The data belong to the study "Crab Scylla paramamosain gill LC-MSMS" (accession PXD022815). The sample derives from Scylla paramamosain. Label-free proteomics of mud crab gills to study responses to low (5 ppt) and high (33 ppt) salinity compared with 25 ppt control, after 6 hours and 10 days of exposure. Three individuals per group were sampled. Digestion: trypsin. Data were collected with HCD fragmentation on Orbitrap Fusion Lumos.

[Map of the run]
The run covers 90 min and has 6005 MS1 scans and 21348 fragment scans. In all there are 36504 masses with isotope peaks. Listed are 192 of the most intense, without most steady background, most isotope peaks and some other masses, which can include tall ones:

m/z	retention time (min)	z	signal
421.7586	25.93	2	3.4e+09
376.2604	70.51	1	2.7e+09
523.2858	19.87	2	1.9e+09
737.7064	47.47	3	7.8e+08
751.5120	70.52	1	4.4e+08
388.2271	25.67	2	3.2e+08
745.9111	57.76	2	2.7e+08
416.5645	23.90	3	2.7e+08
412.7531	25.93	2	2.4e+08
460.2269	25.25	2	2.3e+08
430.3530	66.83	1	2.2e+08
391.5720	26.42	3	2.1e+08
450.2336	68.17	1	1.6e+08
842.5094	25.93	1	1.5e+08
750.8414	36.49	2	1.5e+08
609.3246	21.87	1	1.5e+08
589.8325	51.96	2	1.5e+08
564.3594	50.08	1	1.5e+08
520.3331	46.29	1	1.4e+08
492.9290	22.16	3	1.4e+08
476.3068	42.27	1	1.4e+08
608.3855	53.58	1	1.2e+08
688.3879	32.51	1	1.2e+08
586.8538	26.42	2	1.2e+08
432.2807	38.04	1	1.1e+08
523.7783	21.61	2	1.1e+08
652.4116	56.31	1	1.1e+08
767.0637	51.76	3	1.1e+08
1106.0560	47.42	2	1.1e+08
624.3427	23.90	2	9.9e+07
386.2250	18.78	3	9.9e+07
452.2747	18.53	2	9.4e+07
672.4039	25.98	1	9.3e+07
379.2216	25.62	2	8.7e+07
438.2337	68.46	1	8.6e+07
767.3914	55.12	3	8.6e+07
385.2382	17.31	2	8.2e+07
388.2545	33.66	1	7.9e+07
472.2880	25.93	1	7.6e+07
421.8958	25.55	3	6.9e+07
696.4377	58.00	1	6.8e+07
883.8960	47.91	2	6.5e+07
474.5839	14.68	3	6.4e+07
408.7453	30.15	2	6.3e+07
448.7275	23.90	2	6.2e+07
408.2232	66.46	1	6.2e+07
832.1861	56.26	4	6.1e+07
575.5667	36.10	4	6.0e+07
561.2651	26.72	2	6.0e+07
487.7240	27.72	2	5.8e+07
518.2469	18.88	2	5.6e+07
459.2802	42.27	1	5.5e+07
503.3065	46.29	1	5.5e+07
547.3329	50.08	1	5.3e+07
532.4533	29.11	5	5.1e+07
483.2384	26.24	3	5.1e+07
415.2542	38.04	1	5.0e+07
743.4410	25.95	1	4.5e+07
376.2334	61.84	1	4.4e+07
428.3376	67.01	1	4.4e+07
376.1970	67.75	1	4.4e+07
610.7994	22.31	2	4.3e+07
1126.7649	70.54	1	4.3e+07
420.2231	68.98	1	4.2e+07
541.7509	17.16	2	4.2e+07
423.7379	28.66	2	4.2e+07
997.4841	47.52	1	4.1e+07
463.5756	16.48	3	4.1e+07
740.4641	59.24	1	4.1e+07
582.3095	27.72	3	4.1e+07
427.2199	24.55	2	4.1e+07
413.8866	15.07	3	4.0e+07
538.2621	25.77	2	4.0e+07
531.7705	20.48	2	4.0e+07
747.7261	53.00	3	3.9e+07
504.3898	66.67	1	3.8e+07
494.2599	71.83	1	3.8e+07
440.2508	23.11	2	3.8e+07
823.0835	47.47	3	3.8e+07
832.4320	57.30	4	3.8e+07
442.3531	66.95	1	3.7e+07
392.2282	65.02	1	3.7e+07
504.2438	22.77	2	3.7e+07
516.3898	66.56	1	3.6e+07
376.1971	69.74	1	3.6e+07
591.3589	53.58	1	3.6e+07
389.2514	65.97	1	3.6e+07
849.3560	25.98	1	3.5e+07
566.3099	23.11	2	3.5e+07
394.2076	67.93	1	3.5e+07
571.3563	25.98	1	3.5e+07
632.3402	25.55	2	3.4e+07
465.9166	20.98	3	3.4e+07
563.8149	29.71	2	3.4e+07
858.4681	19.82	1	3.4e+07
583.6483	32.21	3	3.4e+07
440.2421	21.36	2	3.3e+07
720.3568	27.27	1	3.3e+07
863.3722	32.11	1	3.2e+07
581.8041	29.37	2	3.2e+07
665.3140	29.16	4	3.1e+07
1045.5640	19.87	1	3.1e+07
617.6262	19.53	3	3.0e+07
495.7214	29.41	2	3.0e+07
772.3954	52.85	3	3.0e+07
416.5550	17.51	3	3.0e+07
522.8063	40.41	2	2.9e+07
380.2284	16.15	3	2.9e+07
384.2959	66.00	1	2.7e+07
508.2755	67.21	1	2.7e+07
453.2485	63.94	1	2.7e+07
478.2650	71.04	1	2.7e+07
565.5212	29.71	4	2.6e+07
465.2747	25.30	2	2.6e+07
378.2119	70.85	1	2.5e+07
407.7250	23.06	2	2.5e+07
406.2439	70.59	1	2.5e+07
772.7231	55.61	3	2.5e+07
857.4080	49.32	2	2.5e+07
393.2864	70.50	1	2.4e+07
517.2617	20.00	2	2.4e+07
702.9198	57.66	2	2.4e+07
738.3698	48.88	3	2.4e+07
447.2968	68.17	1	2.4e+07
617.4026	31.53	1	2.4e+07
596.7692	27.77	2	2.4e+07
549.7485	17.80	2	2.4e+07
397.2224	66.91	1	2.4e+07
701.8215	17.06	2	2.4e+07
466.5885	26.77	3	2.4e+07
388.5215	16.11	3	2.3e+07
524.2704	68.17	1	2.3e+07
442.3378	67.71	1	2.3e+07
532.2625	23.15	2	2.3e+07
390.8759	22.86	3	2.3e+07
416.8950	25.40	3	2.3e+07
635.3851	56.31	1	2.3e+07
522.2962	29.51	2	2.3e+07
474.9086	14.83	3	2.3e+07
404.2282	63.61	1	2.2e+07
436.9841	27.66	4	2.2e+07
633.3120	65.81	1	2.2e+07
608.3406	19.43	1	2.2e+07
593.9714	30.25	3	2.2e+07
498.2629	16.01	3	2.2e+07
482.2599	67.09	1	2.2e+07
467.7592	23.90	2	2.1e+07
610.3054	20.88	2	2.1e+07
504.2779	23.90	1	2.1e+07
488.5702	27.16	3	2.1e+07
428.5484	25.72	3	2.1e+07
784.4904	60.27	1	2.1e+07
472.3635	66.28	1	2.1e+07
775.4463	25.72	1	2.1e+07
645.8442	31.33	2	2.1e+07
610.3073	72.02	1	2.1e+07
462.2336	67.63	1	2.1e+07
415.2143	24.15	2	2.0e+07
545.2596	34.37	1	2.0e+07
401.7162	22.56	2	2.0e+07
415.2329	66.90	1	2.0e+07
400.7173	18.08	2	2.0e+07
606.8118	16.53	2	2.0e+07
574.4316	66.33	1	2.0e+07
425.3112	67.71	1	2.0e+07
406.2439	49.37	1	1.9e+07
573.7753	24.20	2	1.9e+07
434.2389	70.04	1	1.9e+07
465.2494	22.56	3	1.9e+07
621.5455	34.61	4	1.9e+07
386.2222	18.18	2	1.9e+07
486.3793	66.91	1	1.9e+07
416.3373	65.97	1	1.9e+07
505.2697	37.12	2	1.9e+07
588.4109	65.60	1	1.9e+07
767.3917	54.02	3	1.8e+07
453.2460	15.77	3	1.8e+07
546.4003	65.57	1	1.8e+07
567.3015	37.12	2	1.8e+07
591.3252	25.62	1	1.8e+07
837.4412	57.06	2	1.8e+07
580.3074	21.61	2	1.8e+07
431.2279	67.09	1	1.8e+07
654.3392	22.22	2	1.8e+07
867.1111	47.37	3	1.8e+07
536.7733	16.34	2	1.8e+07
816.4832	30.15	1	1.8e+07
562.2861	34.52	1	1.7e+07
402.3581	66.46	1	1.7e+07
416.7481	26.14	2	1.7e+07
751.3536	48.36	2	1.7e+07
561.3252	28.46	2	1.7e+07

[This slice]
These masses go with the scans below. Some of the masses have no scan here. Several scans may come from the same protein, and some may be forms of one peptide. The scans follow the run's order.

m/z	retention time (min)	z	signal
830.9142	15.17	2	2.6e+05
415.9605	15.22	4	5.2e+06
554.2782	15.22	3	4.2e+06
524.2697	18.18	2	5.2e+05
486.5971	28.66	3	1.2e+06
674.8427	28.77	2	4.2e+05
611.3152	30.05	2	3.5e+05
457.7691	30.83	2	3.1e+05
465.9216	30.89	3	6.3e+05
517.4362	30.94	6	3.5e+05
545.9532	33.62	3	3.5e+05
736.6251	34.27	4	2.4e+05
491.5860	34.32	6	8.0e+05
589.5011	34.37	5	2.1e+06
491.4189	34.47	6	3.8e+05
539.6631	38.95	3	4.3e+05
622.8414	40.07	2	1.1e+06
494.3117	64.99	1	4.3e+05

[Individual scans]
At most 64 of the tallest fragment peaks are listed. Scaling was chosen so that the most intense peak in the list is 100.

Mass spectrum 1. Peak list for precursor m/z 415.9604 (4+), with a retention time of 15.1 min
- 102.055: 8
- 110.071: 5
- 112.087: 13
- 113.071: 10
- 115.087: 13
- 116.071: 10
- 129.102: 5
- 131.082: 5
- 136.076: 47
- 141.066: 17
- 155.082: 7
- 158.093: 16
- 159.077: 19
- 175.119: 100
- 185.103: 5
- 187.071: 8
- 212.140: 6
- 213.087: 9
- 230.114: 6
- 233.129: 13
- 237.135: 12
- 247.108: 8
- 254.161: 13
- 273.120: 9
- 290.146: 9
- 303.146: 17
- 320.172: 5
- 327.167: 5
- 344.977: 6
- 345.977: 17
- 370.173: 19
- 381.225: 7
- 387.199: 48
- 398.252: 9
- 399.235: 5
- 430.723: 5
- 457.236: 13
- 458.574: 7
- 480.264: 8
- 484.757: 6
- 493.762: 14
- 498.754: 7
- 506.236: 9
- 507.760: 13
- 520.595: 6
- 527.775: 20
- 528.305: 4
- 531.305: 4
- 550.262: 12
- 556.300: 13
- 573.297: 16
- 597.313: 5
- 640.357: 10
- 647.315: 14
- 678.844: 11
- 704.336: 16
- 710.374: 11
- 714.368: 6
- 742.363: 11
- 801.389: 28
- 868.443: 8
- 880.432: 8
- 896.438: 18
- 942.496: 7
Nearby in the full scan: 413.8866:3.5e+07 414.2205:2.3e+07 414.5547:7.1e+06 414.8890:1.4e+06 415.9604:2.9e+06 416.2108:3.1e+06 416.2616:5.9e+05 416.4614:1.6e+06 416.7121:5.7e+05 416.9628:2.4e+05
Top hit: TGEYRPRPGPYPDR
Probability correct: 0.99
Source protein: Collagen IV NC1 domain-containing protein (O3P69_006572, A0AAW0U336)
Interpreted peaks:
ion	m/z
y1	175.119
y2	290.146
y3	387.199
y4	550.262
y5	647.315
y7	801.389
y9++	527.775
y11+++	458.574
y13+++	520.595
b2	159.077
b6	704.336
b7++	430.723
b9++	507.760
y1-NH3	158.093
y2-NH3	273.120
y3-NH3	370.173
y10-NH3++	597.313
y11-NH3++	678.844
b2-H2O	141.066
b9-H2O++	498.754
a2	131.082
int. PG	155.082
int. GE	187.071
int. PD	213.087
int. RP	254.161
int. YR	320.172
int. GEYR	506.236
immonium E	102.055
immonium R-NH3	112.087
immonium Y	136.076

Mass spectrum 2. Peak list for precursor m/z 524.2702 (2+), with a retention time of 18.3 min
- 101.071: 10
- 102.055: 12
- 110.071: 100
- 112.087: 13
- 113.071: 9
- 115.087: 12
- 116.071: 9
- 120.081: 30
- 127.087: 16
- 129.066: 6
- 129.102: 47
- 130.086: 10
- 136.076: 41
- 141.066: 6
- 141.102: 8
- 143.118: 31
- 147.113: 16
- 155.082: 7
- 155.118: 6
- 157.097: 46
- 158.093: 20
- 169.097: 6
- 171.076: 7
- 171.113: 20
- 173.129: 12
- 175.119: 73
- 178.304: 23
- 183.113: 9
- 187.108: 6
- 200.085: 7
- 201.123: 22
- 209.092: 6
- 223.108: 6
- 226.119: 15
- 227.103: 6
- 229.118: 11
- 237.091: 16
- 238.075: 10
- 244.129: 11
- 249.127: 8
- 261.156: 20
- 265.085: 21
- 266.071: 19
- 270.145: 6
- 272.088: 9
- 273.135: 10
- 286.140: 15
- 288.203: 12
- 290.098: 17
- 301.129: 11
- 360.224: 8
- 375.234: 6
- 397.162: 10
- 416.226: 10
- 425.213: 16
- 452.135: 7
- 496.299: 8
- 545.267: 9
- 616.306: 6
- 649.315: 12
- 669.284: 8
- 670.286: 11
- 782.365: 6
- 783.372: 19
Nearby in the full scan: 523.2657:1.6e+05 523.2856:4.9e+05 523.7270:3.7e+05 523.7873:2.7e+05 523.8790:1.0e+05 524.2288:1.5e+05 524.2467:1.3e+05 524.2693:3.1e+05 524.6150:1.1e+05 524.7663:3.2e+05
Top hit: VADLSSDVNK
Probability correct: 0.99
Source protein: Staphylococcal nuclease domain-containing protein 1 (O3P69_016033, A0AAW0TAN0)
Interpreted peaks:
ion	m/z
y1	147.113
y2	261.156
y3	360.224
y6	649.315
b2	171.113
b3	286.140
y1-H2O	129.102
y1-NH3	130.086
y2-NH3	244.129
y5-NH3++	273.135
a2	143.118

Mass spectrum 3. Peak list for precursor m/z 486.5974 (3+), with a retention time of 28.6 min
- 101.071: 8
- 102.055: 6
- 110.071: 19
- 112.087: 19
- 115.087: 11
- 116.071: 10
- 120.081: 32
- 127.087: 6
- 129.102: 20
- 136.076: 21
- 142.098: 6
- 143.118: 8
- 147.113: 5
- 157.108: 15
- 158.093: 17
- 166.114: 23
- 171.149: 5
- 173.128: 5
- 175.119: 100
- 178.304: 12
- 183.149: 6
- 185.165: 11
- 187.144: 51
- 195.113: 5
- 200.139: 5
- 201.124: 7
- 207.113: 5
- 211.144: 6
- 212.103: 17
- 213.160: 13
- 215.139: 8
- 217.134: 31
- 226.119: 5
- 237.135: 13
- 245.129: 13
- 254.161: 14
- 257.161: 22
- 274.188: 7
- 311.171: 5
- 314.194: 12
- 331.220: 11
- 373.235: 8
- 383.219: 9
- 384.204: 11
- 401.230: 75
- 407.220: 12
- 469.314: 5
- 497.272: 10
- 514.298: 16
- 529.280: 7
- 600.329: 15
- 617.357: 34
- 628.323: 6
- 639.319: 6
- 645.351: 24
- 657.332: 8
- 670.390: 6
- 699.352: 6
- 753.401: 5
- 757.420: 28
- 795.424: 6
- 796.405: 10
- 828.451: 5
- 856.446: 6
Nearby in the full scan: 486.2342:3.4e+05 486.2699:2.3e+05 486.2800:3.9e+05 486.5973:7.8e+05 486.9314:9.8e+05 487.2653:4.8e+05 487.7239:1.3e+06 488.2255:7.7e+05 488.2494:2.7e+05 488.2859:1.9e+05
Top hit: RPFPFPNVGDRR
Probability correct: 0.99
Source protein: Collagen IV NC1 domain-containing protein (O3P69_006572, A0AAW0U336)
Interpreted peaks:
ion	m/z
y1	175.119
y2	331.220
y2++	166.114
y7++	407.220
y9++	529.280
b2	254.161
b3	401.230
b5	645.351
b7	856.446
y1-H2O	157.108
y1-NH3	158.093
y2-NH3	314.194
y6-NH3	699.352
y7-H2O	795.424
y7-NH3	796.405
b2-NH3	237.135
b3-H2O	383.219
b3-NH3	384.204
b5-NH3	628.323
a3	373.235
a5	617.357
a7	828.451
int. PN	212.103
int. PF-CO	217.134
int. PF	245.129
int. PNV	311.171
int. PNVGDR	639.319
immonium R-NH3	112.087
immonium F	120.081

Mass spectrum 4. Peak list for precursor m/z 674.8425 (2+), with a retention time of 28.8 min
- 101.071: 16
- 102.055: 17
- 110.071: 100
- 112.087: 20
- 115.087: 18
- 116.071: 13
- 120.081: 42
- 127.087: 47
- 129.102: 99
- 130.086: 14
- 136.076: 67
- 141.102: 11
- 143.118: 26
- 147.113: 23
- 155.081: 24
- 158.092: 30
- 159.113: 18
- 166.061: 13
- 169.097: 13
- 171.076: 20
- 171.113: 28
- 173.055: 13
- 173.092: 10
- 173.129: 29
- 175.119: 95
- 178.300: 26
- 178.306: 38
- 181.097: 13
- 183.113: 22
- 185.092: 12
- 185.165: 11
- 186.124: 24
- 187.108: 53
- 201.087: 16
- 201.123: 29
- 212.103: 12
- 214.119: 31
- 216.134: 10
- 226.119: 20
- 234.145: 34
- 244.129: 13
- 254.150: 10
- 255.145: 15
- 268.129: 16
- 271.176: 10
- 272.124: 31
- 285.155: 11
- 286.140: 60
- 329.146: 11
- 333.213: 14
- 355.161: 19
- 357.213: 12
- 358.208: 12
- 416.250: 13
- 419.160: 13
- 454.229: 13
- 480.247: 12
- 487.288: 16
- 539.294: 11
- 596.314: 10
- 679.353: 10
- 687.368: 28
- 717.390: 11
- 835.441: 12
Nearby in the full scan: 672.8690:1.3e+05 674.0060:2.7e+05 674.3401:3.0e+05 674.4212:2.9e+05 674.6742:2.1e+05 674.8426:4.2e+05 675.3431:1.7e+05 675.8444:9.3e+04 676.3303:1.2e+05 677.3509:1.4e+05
Top hit: IGDVNVAEAM[Oxidation]VSK
Probability correct: 0.99
Source protein: Staphylococcal nuclease domain-containing protein 1 (O3P69_016033, A0AAW0TAN0)
Interpreted peaks:
ion	m/z
y1	147.113
y2	234.145
y3	333.213
y4	480.247
b2	171.113
b3	286.140
y1-H2O	129.102
y1-NH3	130.086
y2-H2O	216.134
y4-CH4SO	416.250
y5-CH4SO	487.288
y7-CH4SO	687.368
b3-H2O	268.129
a2	143.118
immonium E	102.055

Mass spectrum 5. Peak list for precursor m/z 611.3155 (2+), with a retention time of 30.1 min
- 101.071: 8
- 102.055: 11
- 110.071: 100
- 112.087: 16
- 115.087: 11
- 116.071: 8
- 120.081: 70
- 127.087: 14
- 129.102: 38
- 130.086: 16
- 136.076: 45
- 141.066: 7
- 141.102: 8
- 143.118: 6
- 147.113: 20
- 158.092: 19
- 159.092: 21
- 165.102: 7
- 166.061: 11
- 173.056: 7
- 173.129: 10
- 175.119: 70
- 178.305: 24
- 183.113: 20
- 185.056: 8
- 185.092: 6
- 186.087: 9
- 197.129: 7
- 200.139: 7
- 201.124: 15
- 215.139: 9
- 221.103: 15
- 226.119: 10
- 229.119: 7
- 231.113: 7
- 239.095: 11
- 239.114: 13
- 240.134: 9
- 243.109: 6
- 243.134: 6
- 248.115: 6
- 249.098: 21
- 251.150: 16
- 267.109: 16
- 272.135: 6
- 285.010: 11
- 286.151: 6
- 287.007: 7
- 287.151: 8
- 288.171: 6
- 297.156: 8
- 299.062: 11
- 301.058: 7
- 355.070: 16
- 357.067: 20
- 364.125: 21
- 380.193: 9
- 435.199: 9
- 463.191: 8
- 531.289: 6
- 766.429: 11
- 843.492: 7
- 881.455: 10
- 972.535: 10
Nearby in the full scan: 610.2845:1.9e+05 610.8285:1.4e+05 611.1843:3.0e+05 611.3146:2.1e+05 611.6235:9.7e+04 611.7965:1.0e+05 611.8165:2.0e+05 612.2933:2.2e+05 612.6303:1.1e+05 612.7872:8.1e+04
Top hit: ANGVDYVSLQR
Probability correct: 0.90
Source protein: Staphylococcal nuclease domain-containing protein 1 (O3P69_016033, A0AAW0TAN0)
Interpreted peaks:
ion	m/z
y1	175.119
b2	186.087
b3	243.109
y2-NH3	286.151
a2	158.092
immonium Q	101.071
immonium R-NH3	112.087
immonium Y	136.076

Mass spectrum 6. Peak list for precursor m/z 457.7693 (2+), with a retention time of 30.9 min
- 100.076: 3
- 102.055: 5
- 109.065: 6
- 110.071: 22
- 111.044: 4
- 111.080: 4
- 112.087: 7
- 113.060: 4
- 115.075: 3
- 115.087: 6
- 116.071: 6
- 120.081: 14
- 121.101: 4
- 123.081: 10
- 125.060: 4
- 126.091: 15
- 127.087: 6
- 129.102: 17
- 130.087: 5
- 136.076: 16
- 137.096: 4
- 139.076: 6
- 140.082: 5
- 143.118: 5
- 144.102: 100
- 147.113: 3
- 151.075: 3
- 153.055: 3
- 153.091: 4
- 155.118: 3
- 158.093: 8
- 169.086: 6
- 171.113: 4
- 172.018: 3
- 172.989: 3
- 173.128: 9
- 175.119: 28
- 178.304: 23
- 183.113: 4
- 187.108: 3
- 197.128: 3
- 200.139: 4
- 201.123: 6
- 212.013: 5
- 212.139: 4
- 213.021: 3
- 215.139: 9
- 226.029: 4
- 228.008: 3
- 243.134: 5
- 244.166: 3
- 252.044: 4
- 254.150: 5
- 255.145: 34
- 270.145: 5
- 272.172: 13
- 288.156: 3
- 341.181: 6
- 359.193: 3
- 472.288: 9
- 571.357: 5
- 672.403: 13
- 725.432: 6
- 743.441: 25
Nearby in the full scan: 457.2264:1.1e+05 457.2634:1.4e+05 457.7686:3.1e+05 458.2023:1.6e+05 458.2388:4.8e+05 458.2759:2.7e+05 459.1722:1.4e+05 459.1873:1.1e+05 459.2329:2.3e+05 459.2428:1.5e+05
Top hit: ELTISVPR
Probability correct: 0.40
Source protein: Uncharacterized protein (O3P69_018171, A0AAW0TI54), if the peptide is right
Interpreted peaks:
ion	m/z
y1	175.119
y2	272.172
y5	571.357
y6	672.403
b2	243.134
y1-NH3	158.093
y2-NH3	255.145
a1	102.055
a2	215.139
immonium R-NH3	112.087

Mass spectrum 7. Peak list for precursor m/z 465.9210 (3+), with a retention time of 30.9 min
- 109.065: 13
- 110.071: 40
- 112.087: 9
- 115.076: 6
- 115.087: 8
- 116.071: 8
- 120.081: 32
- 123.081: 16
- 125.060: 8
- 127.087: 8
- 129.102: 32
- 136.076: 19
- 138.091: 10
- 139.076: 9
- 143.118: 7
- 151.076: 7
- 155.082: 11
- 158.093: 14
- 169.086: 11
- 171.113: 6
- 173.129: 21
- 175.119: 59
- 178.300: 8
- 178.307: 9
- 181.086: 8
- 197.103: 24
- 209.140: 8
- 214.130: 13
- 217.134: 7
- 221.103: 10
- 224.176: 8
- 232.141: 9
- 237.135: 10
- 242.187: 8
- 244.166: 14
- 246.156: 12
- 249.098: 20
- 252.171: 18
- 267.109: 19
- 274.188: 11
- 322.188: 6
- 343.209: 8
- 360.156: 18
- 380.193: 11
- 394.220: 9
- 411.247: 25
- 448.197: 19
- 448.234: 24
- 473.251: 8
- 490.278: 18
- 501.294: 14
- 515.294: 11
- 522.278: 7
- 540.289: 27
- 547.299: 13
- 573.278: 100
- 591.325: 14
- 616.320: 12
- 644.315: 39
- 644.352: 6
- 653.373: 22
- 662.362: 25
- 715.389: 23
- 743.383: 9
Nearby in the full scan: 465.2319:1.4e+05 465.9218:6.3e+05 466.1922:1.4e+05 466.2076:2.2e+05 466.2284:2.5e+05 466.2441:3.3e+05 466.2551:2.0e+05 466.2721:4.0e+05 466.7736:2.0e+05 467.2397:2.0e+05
Top hit: GRPFDAVIEHVR
Probability correct: 0.99
Source protein: Staphylococcal nuclease domain-containing protein 1 (O3P69_016033, A0AAW0TAN0)
Interpreted peaks:
ion	m/z
y1	175.119
y2	274.188
y3	411.247
y4	540.289
y5	653.373
b2	214.130
b5	573.278
b6	644.315
b7	743.383
y1-NH3	158.093
y3-NH3	394.220
y4-H2O	522.278
b2-NH3	197.103
a6	616.320
a7	715.389
int. AV-CO	143.118
int. AV	171.113
int. HV-CO	209.140
int. HV	237.135
int. EH-H2O	249.098
int. EH	267.109
int. PFD	360.156
int. IEH	380.193
immonium H	110.071
immonium R-NH3	112.087
immonium F	120.081

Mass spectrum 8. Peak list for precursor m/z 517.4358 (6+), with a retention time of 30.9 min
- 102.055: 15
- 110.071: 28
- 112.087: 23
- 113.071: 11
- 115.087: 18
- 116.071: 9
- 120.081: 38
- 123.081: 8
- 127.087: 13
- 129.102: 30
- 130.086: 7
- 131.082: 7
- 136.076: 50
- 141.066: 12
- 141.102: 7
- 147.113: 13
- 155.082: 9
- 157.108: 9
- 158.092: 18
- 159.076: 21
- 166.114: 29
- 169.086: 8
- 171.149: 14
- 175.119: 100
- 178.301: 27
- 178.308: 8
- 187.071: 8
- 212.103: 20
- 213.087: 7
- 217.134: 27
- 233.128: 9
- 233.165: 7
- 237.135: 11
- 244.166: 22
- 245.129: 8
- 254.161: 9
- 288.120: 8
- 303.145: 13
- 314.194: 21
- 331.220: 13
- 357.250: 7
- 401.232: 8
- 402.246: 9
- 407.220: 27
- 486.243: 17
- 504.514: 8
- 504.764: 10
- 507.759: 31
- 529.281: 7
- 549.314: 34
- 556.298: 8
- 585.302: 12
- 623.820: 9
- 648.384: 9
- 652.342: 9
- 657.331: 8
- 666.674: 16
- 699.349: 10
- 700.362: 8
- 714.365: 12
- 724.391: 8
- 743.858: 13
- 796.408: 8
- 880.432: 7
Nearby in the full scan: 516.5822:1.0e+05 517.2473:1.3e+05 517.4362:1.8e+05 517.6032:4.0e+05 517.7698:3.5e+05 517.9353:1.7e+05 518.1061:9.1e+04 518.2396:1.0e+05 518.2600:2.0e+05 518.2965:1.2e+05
Relative to scan 1, the neutral mass is about 1438.76 Da heavier. The peaks in common include scan 1's b2, b9++ and y1.
Top hit: TGEYRPRPGPYPDRRPFPFPNVGDRR
Probability correct: 0.90
Source protein: Collagen IV NC1 domain-containing protein (O3P69_006572, A0AAW0U336)
Interpreted peaks:
ion	m/z
y1	175.119
y2	331.220
y2++	166.114
y7++	407.220
y9++	529.281
b2	159.076
b3	288.120
b9++	507.759
b13++	743.858
y1-H2O	157.108
y1-NH3	158.092
y2-NH3	314.194
y4-NH3	486.243
y6-NH3	699.349
y7-NH3	796.408
b2-H2O	141.066
a2	131.082
int. PG-CO	127.087
int. PG	155.082
int. GE	187.071
int. PN	212.103
int. PD	213.087
int. PF-CO	217.134
int. PF	245.129
int. RP	254.161
int. RPF	401.232
immonium E	102.055
immonium R-NH3	112.087
immonium F	120.081
immonium Y	136.076

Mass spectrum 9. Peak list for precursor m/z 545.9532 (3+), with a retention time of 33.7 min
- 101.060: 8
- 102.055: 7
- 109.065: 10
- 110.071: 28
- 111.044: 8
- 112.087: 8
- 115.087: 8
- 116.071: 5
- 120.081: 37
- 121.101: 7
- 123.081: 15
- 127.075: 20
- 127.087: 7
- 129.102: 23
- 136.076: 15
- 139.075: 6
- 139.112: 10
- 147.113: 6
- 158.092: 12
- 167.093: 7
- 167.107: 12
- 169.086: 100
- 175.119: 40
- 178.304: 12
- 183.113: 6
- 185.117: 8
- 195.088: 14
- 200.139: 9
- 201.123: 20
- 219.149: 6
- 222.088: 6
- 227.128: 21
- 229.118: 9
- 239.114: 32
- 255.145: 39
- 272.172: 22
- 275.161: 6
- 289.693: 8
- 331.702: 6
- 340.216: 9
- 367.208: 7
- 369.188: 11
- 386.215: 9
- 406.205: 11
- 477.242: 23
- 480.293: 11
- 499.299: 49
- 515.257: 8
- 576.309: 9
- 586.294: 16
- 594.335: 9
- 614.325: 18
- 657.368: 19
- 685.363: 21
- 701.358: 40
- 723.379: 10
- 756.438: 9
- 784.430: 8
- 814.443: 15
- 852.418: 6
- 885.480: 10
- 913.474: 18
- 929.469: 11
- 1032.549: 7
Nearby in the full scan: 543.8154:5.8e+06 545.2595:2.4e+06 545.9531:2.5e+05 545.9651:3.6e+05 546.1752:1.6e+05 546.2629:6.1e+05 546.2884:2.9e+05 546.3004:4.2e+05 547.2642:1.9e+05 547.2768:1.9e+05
Top hit: AGRTEAVVEFVASGSR
Probability correct: 0.99
Source protein: Staphylococcal nuclease domain-containing protein 1 (O3P69_016033, A0AAW0TAN0)
Interpreted peaks:
ion	m/z
y1	175.119
y4	406.205
y5	477.242
y6	576.309
y7	723.379
y8	852.418
b4	386.215
b5	515.257
b6	586.294
b7	685.363
b8	784.430
b9	913.474
y1-NH3	158.092
y10-H2O	1032.549
b4-NH3	369.188
a7	657.368
a8	756.438
a9	885.480
immonium E	102.055
immonium R-NH3	112.087
immonium F	120.081
Likely also present: THKINIDISDLNPR (3+, m/z 545.97): b2 239.114, y2 272.172, b3 367.208, b4 480.293, y4 499.299, b5 594.335, y5 614.325, y6 701.358, y7 814.443, y8 929.469

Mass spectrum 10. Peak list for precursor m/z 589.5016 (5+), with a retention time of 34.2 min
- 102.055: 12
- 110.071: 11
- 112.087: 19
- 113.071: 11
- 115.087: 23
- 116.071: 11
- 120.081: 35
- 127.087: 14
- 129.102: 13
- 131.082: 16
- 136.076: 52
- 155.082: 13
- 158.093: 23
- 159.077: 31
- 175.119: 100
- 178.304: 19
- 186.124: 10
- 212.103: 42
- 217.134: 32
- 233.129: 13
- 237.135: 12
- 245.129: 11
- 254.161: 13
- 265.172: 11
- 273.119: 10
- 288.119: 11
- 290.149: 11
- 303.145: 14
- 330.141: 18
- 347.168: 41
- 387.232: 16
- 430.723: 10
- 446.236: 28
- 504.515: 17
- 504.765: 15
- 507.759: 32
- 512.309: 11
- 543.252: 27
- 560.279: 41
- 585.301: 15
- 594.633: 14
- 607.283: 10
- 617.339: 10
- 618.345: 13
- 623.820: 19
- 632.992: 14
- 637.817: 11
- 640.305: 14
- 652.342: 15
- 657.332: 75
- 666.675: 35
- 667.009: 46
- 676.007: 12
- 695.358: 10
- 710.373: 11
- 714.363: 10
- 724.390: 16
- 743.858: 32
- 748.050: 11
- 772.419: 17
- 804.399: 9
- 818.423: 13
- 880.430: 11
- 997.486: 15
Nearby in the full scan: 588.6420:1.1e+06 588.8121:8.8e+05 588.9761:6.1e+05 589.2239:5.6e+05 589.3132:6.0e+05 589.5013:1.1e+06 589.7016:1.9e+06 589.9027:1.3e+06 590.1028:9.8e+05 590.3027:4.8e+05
Against scan 8, the neutral mass is about 156.10 Da lighter. Shared peaks include that scan's b2, b3, b9++, b13++ and y1.
Top hit: TGEYRPRPGPYPDRRPFPFPNVGDR
Probability correct: 0.99
Source protein: Collagen IV NC1 domain-containing protein (O3P69_006572, A0AAW0U336)
Interpreted peaks:
ion	m/z
y1	175.119
y2	290.149
y3	347.168
y4	446.236
y5	560.279
y6	657.332
y7	804.399
y18+++	695.358
b2	159.077
b3	288.119
b5	607.283
b7++	430.723
b9++	507.759
b11++	637.817
b13++	743.858
y1-NH3	158.093
y2-NH3	273.119
y3-NH3	330.141
y5-NH3	543.252
y6-NH3	640.305
b9-NH3	997.486
a2	131.082
int. PG-CO	127.087
int. PG	155.082
int. PN	212.103
int. PF-CO	217.134
int. PF	245.129
int. RP	254.161
immonium E	102.055
immonium R-NH3	112.087
immonium F	120.081
immonium Y	136.076

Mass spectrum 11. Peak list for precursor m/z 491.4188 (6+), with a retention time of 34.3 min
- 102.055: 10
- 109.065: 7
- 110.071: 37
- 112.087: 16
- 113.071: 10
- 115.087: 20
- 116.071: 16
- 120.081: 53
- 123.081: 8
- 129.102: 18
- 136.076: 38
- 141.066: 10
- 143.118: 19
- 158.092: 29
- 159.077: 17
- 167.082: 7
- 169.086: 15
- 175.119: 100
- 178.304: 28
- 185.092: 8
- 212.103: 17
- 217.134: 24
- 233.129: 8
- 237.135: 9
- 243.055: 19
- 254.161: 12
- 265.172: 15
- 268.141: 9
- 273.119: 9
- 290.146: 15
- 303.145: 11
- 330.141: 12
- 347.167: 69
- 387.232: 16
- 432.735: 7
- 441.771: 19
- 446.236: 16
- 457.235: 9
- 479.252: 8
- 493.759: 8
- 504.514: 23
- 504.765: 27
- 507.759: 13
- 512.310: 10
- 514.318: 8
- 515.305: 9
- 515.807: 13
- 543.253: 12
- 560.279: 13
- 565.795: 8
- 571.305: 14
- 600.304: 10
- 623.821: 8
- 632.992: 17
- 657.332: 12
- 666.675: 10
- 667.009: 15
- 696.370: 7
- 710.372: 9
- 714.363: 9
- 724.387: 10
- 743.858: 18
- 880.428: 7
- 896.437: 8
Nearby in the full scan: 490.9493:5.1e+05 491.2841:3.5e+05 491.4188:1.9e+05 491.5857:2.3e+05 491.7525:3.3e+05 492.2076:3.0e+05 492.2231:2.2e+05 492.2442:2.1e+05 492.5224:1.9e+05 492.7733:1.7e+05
Same neutral mass as scan 10, in a different charge state and at about the same time. The peaks in common include scan 10's b9++, b13++, y1, y2, y3, y4, y5 and y6.
Top hit: TGEYRPRPGPYPDRRPFPFPNVGDR
Probability correct: 0.90
Source protein: Collagen IV NC1 domain-containing protein (O3P69_006572, A0AAW0U336)
Interpreted peaks:
ion	m/z
y1	175.119
y2	290.146
y3	347.167
y4	446.236
y5	560.279
y6	657.332
b2	159.077
b8++	479.252
b9++	507.759
b13++	743.858
b15+++	600.304
y1-NH3	158.092
y2-NH3	273.119
y3-NH3	330.141
y5-NH3	543.253
b2-H2O	141.066
int. PN	212.103
int. RP	254.161
immonium E	102.055
immonium R-NH3	112.087
immonium F	120.081
immonium Y	136.076

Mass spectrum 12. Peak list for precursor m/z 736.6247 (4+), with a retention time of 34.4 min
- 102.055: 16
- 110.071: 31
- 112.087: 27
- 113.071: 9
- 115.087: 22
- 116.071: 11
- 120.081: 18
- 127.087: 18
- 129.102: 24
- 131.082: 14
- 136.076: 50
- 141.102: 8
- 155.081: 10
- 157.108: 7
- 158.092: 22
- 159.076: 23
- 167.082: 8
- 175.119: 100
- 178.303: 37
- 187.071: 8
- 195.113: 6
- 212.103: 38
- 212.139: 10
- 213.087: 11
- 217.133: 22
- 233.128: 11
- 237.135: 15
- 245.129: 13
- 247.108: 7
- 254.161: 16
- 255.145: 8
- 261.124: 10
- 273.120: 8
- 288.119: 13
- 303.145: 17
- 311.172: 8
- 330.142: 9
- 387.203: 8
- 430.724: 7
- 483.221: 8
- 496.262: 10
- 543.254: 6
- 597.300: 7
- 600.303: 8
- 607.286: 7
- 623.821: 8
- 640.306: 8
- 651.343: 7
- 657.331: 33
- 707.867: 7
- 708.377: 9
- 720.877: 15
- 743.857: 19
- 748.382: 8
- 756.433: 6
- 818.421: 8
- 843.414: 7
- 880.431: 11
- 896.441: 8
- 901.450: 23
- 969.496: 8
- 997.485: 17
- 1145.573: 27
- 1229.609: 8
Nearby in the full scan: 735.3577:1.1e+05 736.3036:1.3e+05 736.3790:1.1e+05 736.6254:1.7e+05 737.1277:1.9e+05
Same neutral mass as scan 11, at another charge and at about the same time. The peaks in common include scan 11's b2, b13++, b15+++, y1 and y6.
Top hit: TGEYRPRPGPYPDRRPFPFPNVGDR
Probability correct: 0.90
Source protein: Collagen IV NC1 domain-containing protein (O3P69_006572, A0AAW0U336)
Interpreted peaks:
ion	m/z
y1	175.119
y6	657.331
y8	901.450
y10	1145.573
y11++	651.343
b2	159.076
b3	288.119
b5	607.286
b7++	430.724
b13++	743.857
b15+++	600.303
y1-H2O	157.108
y1-NH3	158.092
y2-NH3	273.120
y3-NH3	330.142
y5-NH3	543.254
y6-NH3	640.306
y12-NH3++	720.877
b7-NH3	843.414
b9-NH3	997.485
a2	131.082
int. PG-CO	127.087
int. PG	155.081
int. GE	187.071
int. PN	212.103
int. PD	213.087
int. PF-CO	217.133
int. PY-CO	233.128
int. PF	245.129
int. RP	254.161
int. PY	261.124
int. PNV	311.172
int. PNVGD	483.221
immonium E	102.055
immonium R-NH3	112.087
immonium F	120.081
immonium Y	136.076

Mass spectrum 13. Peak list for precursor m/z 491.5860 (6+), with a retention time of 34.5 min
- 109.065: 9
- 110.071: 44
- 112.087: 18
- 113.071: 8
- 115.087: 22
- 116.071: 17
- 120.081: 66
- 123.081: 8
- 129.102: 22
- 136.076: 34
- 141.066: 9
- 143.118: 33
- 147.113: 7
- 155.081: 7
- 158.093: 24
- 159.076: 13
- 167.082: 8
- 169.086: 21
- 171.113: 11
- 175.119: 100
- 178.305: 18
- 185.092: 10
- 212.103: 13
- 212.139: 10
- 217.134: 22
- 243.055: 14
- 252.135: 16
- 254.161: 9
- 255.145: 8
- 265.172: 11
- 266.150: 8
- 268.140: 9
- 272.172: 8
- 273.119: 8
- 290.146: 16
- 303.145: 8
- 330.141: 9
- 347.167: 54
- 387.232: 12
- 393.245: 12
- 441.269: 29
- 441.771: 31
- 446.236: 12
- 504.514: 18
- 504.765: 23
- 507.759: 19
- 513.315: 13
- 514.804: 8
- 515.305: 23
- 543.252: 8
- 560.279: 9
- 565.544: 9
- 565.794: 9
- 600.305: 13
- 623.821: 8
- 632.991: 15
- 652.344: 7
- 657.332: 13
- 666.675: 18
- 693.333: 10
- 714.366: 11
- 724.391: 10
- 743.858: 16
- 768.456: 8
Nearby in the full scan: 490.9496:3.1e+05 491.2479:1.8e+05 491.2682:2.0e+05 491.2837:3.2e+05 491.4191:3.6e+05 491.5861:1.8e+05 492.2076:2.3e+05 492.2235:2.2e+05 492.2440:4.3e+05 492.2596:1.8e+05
Top hit: TGEYRPRPGPYPDRRPFPFPNVGDR with an M+1 precursor
Probability correct: 0.90
Source protein: Collagen IV NC1 domain-containing protein (O3P69_006572, A0AAW0U336)
Interpreted peaks:
ion	m/z
y1	175.119
y2	290.146
y3	347.167
y4	446.236
y5	560.279
y6	657.332
b2	159.076
b9++	507.759
b13++	743.858
b15+++	600.305
y1-NH3	158.093
y2-NH3	273.119
y3-NH3	330.141
y5-NH3	543.252
b2-H2O	141.066
int. PGP	252.135
immonium R-NH3	112.087
immonium F	120.081
immonium Y	136.076

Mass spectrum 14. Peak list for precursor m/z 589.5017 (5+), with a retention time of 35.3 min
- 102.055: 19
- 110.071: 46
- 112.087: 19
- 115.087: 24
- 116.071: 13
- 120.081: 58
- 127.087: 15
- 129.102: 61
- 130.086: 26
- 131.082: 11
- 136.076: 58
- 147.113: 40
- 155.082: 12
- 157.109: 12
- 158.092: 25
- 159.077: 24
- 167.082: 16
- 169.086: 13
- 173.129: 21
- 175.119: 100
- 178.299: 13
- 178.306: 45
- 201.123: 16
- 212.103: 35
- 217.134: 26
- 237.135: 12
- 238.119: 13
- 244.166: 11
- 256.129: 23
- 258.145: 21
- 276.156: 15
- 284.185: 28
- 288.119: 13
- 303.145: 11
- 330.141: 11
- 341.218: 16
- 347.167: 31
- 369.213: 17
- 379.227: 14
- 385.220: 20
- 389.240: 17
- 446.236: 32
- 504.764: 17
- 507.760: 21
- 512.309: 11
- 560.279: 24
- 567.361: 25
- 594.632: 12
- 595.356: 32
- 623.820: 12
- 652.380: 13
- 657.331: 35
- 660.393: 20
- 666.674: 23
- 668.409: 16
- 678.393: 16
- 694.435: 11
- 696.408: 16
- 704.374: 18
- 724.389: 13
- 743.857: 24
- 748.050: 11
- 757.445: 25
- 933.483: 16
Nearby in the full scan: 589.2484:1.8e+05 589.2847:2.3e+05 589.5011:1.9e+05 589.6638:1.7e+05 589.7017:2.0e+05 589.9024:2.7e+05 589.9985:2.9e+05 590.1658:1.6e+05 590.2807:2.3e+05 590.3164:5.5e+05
The same precursor as scan 10. The peaks in common include scan 10's b3, b9++, b13++, y1, y3, y4, y5 and y6.
Top hit: TGEYRPRPGPYPDRRPFPFPNVGDR
Probability correct: 0.90
Source protein: Collagen IV NC1 domain-containing protein (O3P69_006572, A0AAW0U336)
Interpreted peaks:
ion	m/z
y1	175.119
y3	347.167
y4	446.236
y5	560.279
y6	657.331
b2	159.077
b3	288.119
b9++	507.760
b13++	743.857
y1-H2O	157.109
y1-NH3	158.092
y3-NH3	330.141
a2	131.082
immonium E	102.055
immonium R-NH3	112.087
immonium F	120.081
immonium Y	136.076

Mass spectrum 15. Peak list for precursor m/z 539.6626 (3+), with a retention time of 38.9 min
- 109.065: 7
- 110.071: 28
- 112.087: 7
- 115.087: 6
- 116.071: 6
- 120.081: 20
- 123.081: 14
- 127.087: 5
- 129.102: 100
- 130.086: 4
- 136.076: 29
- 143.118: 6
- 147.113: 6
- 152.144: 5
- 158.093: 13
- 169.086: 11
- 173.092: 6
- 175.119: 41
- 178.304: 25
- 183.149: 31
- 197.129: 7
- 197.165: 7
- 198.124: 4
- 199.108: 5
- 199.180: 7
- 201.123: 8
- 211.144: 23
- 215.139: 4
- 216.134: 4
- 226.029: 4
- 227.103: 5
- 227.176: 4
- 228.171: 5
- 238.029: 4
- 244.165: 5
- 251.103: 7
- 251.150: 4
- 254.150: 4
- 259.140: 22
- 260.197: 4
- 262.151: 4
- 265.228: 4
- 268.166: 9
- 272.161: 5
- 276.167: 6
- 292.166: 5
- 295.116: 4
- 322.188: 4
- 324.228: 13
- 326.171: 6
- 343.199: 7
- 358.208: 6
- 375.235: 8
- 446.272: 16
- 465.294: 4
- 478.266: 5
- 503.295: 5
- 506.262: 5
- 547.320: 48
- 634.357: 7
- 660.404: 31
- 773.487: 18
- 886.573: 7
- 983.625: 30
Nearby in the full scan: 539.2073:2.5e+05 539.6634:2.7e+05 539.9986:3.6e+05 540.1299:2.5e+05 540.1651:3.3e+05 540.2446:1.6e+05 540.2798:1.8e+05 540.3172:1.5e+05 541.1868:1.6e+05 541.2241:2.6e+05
Top hit: KVDYKPLLITAVTR
Probability correct: 0.99
Source protein: Staphylococcal nuclease domain-containing protein 1 (O3P69_016033, A0AAW0TAN0)
Interpreted peaks:
ion	m/z
y1	175.119
y2	276.167
y3	375.235
y4	446.272
y5	547.320
y6	660.404
y7	773.487
y8	886.573
y9	983.625
b2	228.171
b3	343.199
b4	506.262
b5	634.357
y1-NH3	158.093
y2-NH3	259.140
y3-NH3	358.208
b2-NH3	211.144
b3-NH3	326.171
a4	478.266
int. TA	173.092
int. IT-H2O	197.129
int. LL-CO	199.180
int. VT	201.123
int. IT	215.139
int. LL	227.176
int. TAV-H2O	254.150
int. TAV	272.161
int. YK	292.166
int. PLL	324.228
immonium R-NH3	112.087
immonium Y	136.076

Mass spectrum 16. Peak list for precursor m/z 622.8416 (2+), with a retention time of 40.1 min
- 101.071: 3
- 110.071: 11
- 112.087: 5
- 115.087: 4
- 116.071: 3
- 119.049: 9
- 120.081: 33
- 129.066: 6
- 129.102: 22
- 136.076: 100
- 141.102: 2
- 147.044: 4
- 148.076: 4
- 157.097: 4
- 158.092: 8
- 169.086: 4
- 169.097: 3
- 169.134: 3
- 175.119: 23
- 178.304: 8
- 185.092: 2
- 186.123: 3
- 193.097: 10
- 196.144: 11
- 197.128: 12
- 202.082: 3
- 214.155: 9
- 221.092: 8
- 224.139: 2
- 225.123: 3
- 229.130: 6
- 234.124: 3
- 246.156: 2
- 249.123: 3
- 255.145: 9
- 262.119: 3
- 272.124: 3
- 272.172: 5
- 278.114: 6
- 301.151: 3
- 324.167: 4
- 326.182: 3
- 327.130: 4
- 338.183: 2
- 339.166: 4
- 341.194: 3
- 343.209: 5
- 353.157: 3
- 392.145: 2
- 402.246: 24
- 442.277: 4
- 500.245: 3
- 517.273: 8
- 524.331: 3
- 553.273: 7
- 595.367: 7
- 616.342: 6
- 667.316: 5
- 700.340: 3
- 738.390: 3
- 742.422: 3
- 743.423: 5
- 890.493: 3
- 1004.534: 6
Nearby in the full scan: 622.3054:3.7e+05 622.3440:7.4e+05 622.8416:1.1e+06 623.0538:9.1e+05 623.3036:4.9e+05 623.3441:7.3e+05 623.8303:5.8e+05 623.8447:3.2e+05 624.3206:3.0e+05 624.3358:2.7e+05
Top hit: QINFSNVVAPR
Probability correct: 0.99
Source protein: Staphylococcal nuclease domain-containing protein 1 (O3P69_016033, A0AAW0TAN0)
Interpreted peaks:
ion	m/z
y1	175.119
y2	272.172
y3	343.209
y4	442.277
y7	742.422
y1-NH3	158.092
y2-NH3	255.145
y3-NH3	326.182
b2-H2O	224.139
b2-NH3	225.123
b3-H2O	338.183
b3-NH3	339.166
a1	101.071
a2	214.155
int. SNV	301.151
immonium R-NH3	112.087
immonium F	120.081
Likely also present: YGGYFPSRPDNVKFEDVDGVAR (4+, m/z 622.80): b2 221.092, y2 246.156, b3 278.114, y4 402.246, y5 517.273, y6 616.342

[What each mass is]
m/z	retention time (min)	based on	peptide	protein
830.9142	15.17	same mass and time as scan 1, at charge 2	TGEYRPRPGPYPDR	Collagen IV NC1 domain-containing protein (A0AAW0U336)
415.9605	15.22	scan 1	TGEYRPRPGPYPDR	Collagen IV NC1 domain-containing protein (A0AAW0U336)
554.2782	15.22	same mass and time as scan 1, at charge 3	TGEYRPRPGPYPDR	Collagen IV NC1 domain-containing protein (A0AAW0U336)
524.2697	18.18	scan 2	VADLSSDVNK	Staphylococcal nuclease domain-containing protein 1 (A0AAW0TAN0)
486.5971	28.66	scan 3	RPFPFPNVGDRR	Collagen IV NC1 domain-containing protein (A0AAW0U336)
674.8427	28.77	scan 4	IGDVNVAEAM[Oxidation]VSK	Staphylococcal nuclease domain-containing protein 1 (A0AAW0TAN0)
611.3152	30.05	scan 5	ANGVDYVSLQR	Staphylococcal nuclease domain-containing protein 1 (A0AAW0TAN0)
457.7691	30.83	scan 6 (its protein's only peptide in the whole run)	ELTISVPR (only a guess)	Uncharacterized protein (A0AAW0TI54), if the peptide is right (rests on one peptide)
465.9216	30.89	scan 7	GRPFDAVIEHVR	Staphylococcal nuclease domain-containing protein 1 (A0AAW0TAN0)
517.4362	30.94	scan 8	TGEYRPRPGPYPDRRPFPFPNVGDRR	Collagen IV NC1 domain-containing protein (A0AAW0U336)
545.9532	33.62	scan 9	AGRTEAVVEFVASGSR	Staphylococcal nuclease domain-containing protein 1 (A0AAW0TAN0)
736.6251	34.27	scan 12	TGEYRPRPGPYPDRRPFPFPNVGDR	Collagen IV NC1 domain-containing protein (A0AAW0U336)
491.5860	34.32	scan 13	TGEYRPRPGPYPDRRPFPFPNVGDR with an M+1 precursor	Collagen IV NC1 domain-containing protein (A0AAW0U336)
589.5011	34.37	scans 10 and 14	TGEYRPRPGPYPDRRPFPFPNVGDR	Collagen IV NC1 domain-containing protein (A0AAW0U336)
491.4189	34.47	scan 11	TGEYRPRPGPYPDRRPFPFPNVGDR	Collagen IV NC1 domain-containing protein (A0AAW0U336)
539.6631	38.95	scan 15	KVDYKPLLITAVTR	Staphylococcal nuclease domain-containing protein 1 (A0AAW0TAN0)
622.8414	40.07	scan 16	QINFSNVVAPR	Staphylococcal nuclease domain-containing protein 1 (A0AAW0TAN0)
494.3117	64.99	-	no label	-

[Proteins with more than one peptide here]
- Scans 1, 3, 8, 10, 11, 12, 13 and 14: 4 peptides of Collagen IV NC1 domain-containing protein (O3P69_006572, A0AAW0U336). These scans cover residues 158-183 of its 191 residues.
- Scans 2, 4, 5, 7, 9, 15 and 16: 7 peptides of Staphylococcal nuclease domain-containing protein 1 (O3P69_016033, A0AAW0TAN0). These scans cover residues 38-48, 176-187, 427-439, 486-495, 506-521, 663-676 and 815-825 of its 891 residues.